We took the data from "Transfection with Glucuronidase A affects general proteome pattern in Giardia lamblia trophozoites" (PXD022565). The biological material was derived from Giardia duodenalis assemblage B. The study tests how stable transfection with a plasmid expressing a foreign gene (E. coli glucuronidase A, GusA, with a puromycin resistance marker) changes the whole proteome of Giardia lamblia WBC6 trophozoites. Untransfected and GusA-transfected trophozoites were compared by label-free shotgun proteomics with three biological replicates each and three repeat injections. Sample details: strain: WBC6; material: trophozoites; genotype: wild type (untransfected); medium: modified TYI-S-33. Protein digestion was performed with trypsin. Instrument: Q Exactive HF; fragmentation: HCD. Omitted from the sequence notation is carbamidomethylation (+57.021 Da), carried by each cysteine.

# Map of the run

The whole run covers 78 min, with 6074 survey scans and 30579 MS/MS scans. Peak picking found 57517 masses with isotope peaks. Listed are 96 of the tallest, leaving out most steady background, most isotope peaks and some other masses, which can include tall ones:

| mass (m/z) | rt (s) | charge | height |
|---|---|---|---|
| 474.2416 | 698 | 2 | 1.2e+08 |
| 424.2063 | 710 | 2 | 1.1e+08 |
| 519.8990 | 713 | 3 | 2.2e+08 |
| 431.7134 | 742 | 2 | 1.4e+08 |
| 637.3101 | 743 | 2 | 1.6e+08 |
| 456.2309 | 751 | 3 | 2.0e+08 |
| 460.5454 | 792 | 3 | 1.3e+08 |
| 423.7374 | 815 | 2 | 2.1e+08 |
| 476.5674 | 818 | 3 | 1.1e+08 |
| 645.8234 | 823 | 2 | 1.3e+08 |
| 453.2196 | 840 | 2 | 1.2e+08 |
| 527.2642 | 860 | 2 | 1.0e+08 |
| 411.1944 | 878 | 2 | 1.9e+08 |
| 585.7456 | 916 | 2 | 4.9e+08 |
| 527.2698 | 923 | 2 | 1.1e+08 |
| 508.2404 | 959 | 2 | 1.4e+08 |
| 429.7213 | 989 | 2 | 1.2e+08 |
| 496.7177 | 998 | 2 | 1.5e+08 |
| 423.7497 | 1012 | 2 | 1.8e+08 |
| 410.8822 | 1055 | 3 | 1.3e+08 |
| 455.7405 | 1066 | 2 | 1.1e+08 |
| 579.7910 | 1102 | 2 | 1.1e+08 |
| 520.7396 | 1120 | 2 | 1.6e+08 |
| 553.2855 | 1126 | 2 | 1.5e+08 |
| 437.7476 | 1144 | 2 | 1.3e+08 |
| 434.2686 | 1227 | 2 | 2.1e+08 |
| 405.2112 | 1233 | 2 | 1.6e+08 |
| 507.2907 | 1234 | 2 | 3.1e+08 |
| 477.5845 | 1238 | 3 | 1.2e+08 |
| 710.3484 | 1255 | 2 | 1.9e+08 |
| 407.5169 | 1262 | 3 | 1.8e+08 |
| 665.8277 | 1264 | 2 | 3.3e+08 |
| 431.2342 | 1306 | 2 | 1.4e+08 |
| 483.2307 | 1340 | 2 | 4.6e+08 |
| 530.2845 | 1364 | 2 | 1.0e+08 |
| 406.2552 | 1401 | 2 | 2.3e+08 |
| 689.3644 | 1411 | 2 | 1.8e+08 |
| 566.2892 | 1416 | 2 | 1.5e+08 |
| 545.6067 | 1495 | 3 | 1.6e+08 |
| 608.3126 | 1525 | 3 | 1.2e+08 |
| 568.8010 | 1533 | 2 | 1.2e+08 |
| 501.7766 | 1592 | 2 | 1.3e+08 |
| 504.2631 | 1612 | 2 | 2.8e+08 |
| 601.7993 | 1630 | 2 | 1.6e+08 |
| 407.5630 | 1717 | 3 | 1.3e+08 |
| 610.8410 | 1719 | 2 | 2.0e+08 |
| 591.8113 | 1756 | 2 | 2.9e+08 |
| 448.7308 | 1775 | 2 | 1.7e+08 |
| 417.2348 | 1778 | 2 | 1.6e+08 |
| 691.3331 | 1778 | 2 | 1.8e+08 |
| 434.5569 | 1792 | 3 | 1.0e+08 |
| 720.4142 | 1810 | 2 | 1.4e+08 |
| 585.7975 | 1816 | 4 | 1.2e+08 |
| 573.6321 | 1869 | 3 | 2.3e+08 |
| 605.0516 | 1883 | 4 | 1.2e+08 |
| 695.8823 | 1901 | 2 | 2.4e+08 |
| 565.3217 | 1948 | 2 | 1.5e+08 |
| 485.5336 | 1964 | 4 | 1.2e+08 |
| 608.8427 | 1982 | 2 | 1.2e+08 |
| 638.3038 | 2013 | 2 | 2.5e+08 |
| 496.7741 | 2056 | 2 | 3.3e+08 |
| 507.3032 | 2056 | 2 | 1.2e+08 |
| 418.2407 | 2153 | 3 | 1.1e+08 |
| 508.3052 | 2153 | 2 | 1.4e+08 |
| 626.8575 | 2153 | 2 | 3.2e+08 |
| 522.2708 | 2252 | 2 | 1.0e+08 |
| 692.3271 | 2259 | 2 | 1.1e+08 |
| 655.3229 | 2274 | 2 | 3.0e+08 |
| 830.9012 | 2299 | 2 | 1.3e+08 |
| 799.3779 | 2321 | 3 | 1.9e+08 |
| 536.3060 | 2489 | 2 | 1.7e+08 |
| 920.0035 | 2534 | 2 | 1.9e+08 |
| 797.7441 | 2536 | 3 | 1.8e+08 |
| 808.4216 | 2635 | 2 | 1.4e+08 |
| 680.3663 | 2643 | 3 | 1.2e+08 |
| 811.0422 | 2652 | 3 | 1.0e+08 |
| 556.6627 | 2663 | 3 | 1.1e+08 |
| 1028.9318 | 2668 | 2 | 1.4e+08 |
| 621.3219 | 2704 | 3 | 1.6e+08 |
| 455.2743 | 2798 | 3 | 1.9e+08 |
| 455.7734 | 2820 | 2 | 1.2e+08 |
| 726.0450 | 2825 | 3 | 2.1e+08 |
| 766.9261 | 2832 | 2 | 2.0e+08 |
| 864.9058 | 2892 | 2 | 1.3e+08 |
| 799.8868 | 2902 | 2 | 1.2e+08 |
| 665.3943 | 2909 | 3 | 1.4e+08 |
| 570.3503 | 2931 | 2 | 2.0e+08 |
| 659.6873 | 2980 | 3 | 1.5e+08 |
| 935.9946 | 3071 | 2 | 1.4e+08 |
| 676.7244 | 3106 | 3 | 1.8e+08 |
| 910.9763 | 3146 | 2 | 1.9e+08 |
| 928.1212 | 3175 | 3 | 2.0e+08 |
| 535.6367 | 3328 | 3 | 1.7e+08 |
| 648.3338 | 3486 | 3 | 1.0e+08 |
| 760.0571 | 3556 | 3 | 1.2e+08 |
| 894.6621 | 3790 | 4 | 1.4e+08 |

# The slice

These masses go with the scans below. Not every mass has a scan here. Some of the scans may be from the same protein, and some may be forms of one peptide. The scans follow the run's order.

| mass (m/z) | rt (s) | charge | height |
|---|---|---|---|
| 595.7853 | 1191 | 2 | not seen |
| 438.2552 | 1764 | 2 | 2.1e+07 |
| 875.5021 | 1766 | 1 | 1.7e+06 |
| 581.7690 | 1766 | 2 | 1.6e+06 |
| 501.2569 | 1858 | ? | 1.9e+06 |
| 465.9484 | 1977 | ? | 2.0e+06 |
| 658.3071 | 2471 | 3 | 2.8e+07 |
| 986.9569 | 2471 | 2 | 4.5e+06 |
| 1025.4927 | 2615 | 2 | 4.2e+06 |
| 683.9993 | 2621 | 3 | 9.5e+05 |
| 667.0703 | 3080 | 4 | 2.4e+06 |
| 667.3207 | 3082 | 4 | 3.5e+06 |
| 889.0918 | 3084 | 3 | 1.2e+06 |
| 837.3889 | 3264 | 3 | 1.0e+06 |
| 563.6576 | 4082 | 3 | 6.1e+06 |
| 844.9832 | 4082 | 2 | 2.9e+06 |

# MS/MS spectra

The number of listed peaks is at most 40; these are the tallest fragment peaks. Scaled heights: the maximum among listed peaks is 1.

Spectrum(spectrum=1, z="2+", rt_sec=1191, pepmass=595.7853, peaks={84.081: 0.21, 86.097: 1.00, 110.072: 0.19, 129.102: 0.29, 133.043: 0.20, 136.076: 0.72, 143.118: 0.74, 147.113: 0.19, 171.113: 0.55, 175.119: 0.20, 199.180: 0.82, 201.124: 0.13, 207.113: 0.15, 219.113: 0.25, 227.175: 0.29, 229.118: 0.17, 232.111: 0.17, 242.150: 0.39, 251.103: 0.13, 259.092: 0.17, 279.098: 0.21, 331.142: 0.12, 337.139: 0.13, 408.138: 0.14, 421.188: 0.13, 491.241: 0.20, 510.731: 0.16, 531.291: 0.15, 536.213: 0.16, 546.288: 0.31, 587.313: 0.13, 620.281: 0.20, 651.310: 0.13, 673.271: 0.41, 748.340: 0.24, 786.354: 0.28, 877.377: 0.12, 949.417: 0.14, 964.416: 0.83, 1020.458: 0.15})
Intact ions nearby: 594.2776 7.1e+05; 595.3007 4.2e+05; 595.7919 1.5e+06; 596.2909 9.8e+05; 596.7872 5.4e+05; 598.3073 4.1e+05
Matches:
1) GLAYLHDNCK (confidence 0.99)
Protein: mitogen-activated protein kinase kinase (QR46_3761, A0A132NQG4)
Peak assignments:
86.097  imm L/I
143.118  a2
136.076  imm Y
171.113  b2
673.271  y5
242.150  b3
129.102  y1-H2O
786.354  y6
84.081  imm K-NH3
133.043  imm C(cam)
110.072  imm H
147.113  y1
510.731  y8^2
536.213  y4
1020.458  y8
949.417  y7
337.139  y5^2
421.188  y3

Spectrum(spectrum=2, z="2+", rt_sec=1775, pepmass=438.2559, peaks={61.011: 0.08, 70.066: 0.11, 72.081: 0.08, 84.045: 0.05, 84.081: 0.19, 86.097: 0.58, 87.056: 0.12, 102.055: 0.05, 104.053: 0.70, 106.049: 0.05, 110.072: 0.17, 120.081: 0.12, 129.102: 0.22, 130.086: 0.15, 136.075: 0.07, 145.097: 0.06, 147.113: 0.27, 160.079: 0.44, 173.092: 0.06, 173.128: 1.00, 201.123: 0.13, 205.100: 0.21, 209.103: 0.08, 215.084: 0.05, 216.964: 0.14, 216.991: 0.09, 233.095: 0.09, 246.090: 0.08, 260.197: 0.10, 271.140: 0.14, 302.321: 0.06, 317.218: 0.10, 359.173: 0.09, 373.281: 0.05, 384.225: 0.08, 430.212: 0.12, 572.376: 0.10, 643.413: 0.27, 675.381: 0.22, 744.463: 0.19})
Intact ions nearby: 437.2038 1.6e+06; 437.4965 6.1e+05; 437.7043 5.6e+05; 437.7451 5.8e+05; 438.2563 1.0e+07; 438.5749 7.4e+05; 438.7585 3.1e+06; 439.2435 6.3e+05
Matches:
1) MTAAQLLK (confidence 0.99)
Protein: mitogen-activated protein kinase kinase (QR46_3761, A0A132NQG4)
Peak assignments:
104.053  imm M
86.097  imm L/I
643.413  y6
147.113  y1
129.102  y1-H2O
205.100  a2
84.081  imm K-NH3
744.463  y7
130.086  y1-NH3
271.140  int AAQ
260.197  y2
572.376  y5
233.095  b2
384.225  int AAQL
215.084  b2-H2O
373.281  y3
84.045  imm Q-NH3

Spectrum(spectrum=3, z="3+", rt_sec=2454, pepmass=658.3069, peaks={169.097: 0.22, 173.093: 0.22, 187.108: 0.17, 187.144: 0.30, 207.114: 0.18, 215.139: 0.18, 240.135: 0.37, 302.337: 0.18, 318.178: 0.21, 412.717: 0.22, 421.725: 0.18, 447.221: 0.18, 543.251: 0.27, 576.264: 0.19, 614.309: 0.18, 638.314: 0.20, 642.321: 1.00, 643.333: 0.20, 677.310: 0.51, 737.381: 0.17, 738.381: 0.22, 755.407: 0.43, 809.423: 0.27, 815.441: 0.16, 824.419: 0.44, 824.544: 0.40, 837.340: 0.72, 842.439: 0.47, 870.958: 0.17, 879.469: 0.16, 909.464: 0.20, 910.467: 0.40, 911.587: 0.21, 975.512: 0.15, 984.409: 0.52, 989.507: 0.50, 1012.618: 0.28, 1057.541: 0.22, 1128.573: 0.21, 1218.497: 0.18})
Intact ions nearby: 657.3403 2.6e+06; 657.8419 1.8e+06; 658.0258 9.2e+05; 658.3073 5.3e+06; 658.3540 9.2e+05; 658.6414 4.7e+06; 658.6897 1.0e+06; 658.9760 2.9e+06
Matches:
1) RPDSSVISFFCTEENGK (confidence 0.99)
Peak assignments:
642.321  b6
837.340  y7
984.409  y8
677.310  y6
989.507  b9
842.439  b8
824.419  b8-H2O
755.407  b7
543.251  b5
738.381  b7-NH3
412.717  b8-H2O^2
318.178  y3
576.264  y5
421.725  b8^2
1218.497  y10
447.221  y4
187.108  y2-NH3

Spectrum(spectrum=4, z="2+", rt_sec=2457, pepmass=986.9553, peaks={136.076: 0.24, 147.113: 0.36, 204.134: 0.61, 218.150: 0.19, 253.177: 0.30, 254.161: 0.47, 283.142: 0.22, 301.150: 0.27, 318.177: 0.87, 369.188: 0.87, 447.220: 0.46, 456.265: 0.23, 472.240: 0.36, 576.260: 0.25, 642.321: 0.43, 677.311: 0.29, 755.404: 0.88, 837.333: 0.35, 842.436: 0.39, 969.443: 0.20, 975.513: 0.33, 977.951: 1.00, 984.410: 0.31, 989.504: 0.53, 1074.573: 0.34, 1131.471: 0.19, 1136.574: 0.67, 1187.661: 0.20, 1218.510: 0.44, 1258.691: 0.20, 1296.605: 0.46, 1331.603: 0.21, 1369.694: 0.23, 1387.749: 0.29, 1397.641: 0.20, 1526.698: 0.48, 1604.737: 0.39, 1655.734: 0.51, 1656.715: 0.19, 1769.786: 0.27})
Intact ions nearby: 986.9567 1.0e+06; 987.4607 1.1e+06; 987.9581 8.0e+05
The same neutral mass as scan 3, in a different charge state and at about the same time. Shared peaks include scan 3's b9, y3, y4, y5, y6, y7, y8 and y10.
Matches:
1) RPDSSVISFFCTEENGK (confidence 0.99)
Peak assignments:
977.951  prec-H2O^2
755.404  b7
318.177  y3
369.188  b3
1136.574  b10
204.134  y2
989.504  b9
1655.734  b14
1526.698  b13
254.161  b2
1296.605  b11
447.220  y4
1218.510  y10
642.321  b6
842.436  b8
1604.737  y14
147.113  y1
837.333  y7
984.410  y8
677.311  y6
301.150  y3-NH3
1769.786  b15
576.260  y5
1331.603  y11
1397.641  b12
1131.471  y9

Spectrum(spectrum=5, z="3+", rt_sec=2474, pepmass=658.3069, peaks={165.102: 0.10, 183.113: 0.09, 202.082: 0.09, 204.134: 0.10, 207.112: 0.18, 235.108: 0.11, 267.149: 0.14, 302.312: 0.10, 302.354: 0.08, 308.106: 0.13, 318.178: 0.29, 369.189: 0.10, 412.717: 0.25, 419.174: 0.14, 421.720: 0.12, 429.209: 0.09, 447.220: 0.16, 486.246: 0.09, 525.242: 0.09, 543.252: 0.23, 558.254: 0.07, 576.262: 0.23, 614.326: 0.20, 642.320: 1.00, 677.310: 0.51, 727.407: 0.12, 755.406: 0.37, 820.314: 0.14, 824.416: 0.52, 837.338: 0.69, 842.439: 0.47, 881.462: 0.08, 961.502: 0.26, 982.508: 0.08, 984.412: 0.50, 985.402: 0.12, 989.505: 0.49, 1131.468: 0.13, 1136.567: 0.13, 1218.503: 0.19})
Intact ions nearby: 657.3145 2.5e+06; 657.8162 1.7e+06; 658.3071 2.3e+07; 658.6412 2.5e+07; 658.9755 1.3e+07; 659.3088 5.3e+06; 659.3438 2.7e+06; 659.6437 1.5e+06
The same precursor as scan 3 and at about the same time. Recurring here: that scan's b9, y3, y4, y5, y6, y7, y8 and y10.
Matches:
1) RPDSSVISFFCTEENGK (confidence 0.99)
Peak assignments:
642.320  b6
837.338  y7
824.416  b8-H2O
677.310  y6
984.412  y8
989.505  b9
842.439  b8
755.406  b7
318.178  y3
412.717  b8-H2O^2
543.252  b5
576.262  y5
614.326  a6
1218.503  y10
207.112  int SF-CO
447.220  y4
820.314  y7-NH3
419.174  y7^2
1131.468  y9
1136.567  b10
308.106  int FC
421.720  b8^2
727.407  a7
235.108  int SF
204.134  y2
369.189  b3
486.246  b9-H2O^2
429.209  y4-H2O
525.242  b5-H2O
558.254  y5-H2O

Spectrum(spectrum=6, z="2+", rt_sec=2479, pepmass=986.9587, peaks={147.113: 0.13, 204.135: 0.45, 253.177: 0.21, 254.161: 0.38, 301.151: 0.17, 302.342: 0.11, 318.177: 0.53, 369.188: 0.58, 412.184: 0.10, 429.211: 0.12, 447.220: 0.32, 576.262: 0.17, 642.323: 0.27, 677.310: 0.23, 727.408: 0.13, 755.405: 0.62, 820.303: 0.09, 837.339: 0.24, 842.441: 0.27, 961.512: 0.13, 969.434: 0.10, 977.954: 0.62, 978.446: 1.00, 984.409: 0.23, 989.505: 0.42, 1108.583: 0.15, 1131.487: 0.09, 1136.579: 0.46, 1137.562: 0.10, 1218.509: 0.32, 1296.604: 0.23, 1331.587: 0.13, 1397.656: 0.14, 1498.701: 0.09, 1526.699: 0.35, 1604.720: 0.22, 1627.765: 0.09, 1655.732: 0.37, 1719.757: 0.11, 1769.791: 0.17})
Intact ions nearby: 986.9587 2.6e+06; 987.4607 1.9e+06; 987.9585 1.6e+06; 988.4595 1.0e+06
The same neutral mass as scan 3, in a different charge state and at about the same time. The peaks in common include that scan's b9, y3, y4, y5, y6, y7, y8 and y10.
Matches:
1) RPDSSVISFFCTEENGK (confidence 0.99)
Peak assignments:
978.446  prec-NH3^2
755.405  b7
977.954  prec-H2O^2
369.188  b3
318.177  y3
1136.579  b10
204.135  y2
989.505  b9
254.161  b2
1655.732  b14
1526.699  b13
447.220  y4
1218.509  y10
842.441  b8
642.323  b6
837.339  y7
677.310  y6
984.409  y8
1296.604  b11
1604.720  y14
301.151  y3-NH3
576.262  y5
1769.791  b15
1108.583  a10
1397.656  b12
961.512  a9
147.113  y1
727.408  a7
1331.587  y11
429.211  y4-H2O
1719.757  y15
1498.701  a13
1131.487  y9

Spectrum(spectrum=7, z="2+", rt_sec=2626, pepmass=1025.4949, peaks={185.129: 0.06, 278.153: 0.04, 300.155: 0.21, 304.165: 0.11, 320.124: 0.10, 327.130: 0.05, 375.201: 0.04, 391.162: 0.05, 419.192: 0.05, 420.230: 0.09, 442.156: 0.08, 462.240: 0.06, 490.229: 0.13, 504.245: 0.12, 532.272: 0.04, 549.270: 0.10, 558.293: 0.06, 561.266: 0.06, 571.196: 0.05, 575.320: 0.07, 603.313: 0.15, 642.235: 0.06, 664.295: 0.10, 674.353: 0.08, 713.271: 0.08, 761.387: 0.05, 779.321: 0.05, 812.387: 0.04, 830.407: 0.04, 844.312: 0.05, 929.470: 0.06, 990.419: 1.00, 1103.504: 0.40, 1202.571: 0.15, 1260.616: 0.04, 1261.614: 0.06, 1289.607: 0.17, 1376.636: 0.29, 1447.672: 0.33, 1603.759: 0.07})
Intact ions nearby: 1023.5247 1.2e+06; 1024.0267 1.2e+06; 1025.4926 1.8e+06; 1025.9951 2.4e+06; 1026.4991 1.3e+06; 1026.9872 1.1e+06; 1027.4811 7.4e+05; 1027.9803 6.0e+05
Matches:
1) LADFGVASSVLPNDDEAAMK (confidence 0.99)
Protein: mitogen-activated protein kinase kinase (QR46_3761, A0A132NQG4)
Peak assignments:
990.419  y9
1103.504  y10
1447.672  y14
1376.636  y13
300.155  b3
1289.607  y12
603.313  b6
1202.571  y11
504.245  b5
304.165  int FGV
664.295  y6
320.124  int DFG
549.270  y5
420.230  y4
674.353  b7
442.156  int PNDD
575.320  a6
1603.759  y16
642.235  int PNDDEA
185.129  b2
929.470  b10-H2O
419.192  int DFGV
571.196  int PNDDE
391.162  int ADFG
779.321  y7
327.130  int PND
761.387  b8
375.201  int FGVA
278.153  y2
830.407  b9-H2O

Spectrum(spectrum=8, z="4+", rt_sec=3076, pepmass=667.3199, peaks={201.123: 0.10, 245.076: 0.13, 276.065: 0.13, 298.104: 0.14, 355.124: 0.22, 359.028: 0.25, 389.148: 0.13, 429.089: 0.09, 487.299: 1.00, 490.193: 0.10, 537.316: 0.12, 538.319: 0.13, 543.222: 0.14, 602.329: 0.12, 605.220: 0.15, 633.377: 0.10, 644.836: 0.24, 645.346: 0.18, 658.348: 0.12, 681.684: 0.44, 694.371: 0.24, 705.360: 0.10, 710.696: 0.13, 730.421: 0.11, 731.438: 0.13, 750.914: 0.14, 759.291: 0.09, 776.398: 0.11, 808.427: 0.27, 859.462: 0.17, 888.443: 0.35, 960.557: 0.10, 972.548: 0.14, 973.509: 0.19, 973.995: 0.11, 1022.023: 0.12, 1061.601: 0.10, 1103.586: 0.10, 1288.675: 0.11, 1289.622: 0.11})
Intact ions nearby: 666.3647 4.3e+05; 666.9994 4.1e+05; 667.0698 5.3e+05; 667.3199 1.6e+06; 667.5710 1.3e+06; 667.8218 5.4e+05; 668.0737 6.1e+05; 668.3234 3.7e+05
Matches:
1) EDAGYSPGLCDLVNAMLEKDPSKR via the M+1 peak (confidence 0.99)
Protein: mitogen-activated protein kinase kinase (QR46_3761, A0A132NQG4)
Peak assignments:
487.299  y4
681.684  y18^3
888.443  y15^2
808.427  y14^2
644.836  y11^2
694.371  y12^2
355.124  b4-H2O
859.462  y7
605.220  b6-H2O
298.104  b3-H2O
750.914  y13^2
972.548  y8
543.222  int PGLCD
710.696  y19^3
276.065  int CD
389.148  int LCD
245.076  b2
1022.023  y18^2
602.329  y5
730.421  y6
1288.675  y11
1103.586  y9
759.291  b8-H2O

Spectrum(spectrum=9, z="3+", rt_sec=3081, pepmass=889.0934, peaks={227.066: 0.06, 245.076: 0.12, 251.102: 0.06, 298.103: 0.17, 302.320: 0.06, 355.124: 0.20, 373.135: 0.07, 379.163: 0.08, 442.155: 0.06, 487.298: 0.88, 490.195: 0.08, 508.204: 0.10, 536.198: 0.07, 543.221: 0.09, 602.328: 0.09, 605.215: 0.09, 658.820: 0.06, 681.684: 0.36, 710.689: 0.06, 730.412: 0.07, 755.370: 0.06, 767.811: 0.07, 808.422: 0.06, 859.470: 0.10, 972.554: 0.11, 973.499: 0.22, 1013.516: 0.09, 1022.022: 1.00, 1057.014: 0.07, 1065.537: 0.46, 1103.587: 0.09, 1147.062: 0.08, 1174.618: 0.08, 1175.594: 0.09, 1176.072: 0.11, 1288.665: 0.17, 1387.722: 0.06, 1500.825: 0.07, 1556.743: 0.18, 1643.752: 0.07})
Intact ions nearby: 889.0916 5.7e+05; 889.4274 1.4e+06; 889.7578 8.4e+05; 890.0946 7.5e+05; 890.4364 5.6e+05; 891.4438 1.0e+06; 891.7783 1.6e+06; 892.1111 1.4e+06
Matches:
1) EDAGYSPGLCDLVNAMLEKDPSKR (confidence 0.99)
Protein: mitogen-activated protein kinase kinase (QR46_3761, A0A132NQG4)
Peak assignments:
1022.022  y18^2
487.298  y4
1065.537  y19^2
973.499  y17^2
355.124  b4-H2O
1288.665  y11
298.103  b3-H2O
245.076  b2
972.554  y8
508.204  a5
859.470  y7
605.215  b6-H2O
1103.587  y9
543.221  int PGLCD
1175.594  y21^2
602.328  y5
1013.516  y18-NH3^2
1174.618  y10
1147.062  y20^2
379.163  int AGYS
1500.825  y13
1057.014  y19-NH3^2
536.198  b5
373.135  b4
730.412  y6
251.102  int YS
1387.722  y12
227.066  b2-H2O
808.422  y14^2

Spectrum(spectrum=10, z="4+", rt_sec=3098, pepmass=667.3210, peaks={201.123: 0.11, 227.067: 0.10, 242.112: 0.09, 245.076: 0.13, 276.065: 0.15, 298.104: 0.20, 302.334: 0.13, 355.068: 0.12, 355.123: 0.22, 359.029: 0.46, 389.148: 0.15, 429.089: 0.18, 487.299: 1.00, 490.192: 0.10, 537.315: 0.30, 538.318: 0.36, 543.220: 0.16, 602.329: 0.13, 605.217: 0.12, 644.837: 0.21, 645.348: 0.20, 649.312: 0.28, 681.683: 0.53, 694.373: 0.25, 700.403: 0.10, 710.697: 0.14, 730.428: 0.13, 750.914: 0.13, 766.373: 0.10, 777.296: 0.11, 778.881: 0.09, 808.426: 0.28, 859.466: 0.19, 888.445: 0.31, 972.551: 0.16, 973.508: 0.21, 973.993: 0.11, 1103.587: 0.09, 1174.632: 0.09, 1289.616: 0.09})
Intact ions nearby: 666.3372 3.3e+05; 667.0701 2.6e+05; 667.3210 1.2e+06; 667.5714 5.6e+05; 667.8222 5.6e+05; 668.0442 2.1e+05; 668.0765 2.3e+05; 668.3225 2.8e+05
Matches:
1) EDAGYSPGLCDLVNAMLEKDPSKR via the M+1 peak (confidence 0.99)
Protein: mitogen-activated protein kinase kinase (QR46_3761, A0A132NQG4)
Peak assignments:
487.299  y4
681.683  y18^3
888.445  y15^2
808.426  y14^2
694.373  y12^2
355.123  b4-H2O
973.508  y17^2
644.837  y11^2
298.104  b3-H2O
859.466  y7
972.551  y8
389.148  int LCD
276.065  int CD
710.697  y19^3
750.914  y13^2
245.076  b2
602.329  y5
730.428  y6
605.217  b6-H2O
777.296  b8
227.067  b2-H2O
1103.587  y9
242.112  int SPG
1174.632  y10

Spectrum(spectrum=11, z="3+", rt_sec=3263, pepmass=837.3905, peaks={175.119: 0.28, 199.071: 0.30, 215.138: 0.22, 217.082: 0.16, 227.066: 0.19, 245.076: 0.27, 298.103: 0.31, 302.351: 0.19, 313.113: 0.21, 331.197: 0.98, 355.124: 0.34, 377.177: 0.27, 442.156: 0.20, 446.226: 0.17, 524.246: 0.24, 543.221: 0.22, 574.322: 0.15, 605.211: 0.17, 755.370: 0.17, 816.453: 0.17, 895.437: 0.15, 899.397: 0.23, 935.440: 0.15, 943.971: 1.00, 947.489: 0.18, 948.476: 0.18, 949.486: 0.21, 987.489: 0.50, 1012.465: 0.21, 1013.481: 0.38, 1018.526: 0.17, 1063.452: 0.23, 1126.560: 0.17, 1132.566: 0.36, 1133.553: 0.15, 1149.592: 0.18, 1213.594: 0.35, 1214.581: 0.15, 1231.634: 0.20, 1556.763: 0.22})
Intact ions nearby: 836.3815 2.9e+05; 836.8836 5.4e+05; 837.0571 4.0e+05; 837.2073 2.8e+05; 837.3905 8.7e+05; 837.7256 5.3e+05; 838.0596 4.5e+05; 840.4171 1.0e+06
Matches:
1) EDAGYSPGLCDLVNAMLEKDPSK via the M+1 peak (confidence 0.99)
Protein: mitogen-activated protein kinase kinase (QR46_3761, A0A132NQG4)
Peak assignments:
943.971  y17^2
331.197  y3
987.489  y18^2
1132.566  y10
355.124  b4-H2O
298.103  b3-H2O
245.076  b2
543.221  int PGLCD
1231.634  y11
227.066  b2-H2O
947.489  y8
816.453  y7
446.226  y4
1018.526  y9
217.082  a2
574.322  y5
895.437  y16^2

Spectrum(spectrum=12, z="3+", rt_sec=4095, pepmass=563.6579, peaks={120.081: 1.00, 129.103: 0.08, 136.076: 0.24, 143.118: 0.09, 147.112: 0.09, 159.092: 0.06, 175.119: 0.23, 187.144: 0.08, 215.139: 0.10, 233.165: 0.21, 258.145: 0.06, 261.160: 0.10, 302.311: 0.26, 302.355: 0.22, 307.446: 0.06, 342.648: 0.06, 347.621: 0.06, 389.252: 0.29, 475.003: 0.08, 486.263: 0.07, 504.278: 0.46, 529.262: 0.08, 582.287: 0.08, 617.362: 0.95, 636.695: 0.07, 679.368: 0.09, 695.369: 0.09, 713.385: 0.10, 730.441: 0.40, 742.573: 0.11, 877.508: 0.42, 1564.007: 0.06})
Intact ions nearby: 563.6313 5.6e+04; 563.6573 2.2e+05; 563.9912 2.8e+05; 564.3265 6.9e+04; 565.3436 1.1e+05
Matches:
1) LTENALAVFIIDTLR (confidence 0.99)
Protein: mitogen-activated protein kinase kinase (QR46_3761, A0A132NQG4)
Peak assignments:
120.081  imm F
617.362  y5
504.278  y4
877.508  y7
730.441  y6
389.252  y3
175.119  y1
233.165  int FI-CO
215.139  b2
713.385  b7
261.160  int FI
695.369  b7-H2O
529.262  b5
187.144  a2
486.263  y4-H2O

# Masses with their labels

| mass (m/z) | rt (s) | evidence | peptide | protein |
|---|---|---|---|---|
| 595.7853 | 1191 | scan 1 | GLAYLHDNCK | mitogen-activated protein kinase kinase (A0A132NQG4) |
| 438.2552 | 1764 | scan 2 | MTAAQLLK | mitogen-activated protein kinase kinase (A0A132NQG4) |
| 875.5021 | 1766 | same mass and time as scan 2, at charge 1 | MTAAQLLK | mitogen-activated protein kinase kinase (A0A132NQG4) |
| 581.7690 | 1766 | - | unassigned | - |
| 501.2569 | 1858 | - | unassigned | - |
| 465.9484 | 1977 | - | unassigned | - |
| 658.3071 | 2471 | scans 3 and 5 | RPDSSVISFFCTEENGK | - |
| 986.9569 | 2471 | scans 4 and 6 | RPDSSVISFFCTEENGK | - |
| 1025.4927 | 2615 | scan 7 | LADFGVASSVLPNDDEAAMK | mitogen-activated protein kinase kinase (A0A132NQG4) |
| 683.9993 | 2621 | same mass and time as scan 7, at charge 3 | LADFGVASSVLPNDDEAAMK | mitogen-activated protein kinase kinase (A0A132NQG4) |
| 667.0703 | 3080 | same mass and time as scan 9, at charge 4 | EDAGYSPGLCDLVNAMLEKDPSKR | mitogen-activated protein kinase kinase (A0A132NQG4) |
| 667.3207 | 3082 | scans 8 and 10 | EDAGYSPGLCDLVNAMLEKDPSKR via the M+1 peak | mitogen-activated protein kinase kinase (A0A132NQG4) |
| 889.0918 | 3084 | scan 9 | EDAGYSPGLCDLVNAMLEKDPSKR | mitogen-activated protein kinase kinase (A0A132NQG4) |
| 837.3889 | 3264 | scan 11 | EDAGYSPGLCDLVNAMLEKDPSK via the M+1 peak | mitogen-activated protein kinase kinase (A0A132NQG4) |
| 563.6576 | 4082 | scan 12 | LTENALAVFIIDTLR | mitogen-activated protein kinase kinase (A0A132NQG4) |
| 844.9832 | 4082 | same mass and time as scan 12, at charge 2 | LTENALAVFIIDTLR | mitogen-activated protein kinase kinase (A0A132NQG4) |

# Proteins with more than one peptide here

- Scans 1, 2, 7, 8, 9, 10, 11 and 12: 6 peptides of mitogen-activated protein kinase kinase (QR46_3761, A0A132NQG4). These scans cover residues 170-194, 215-234 and 299-330 of its 357 residues.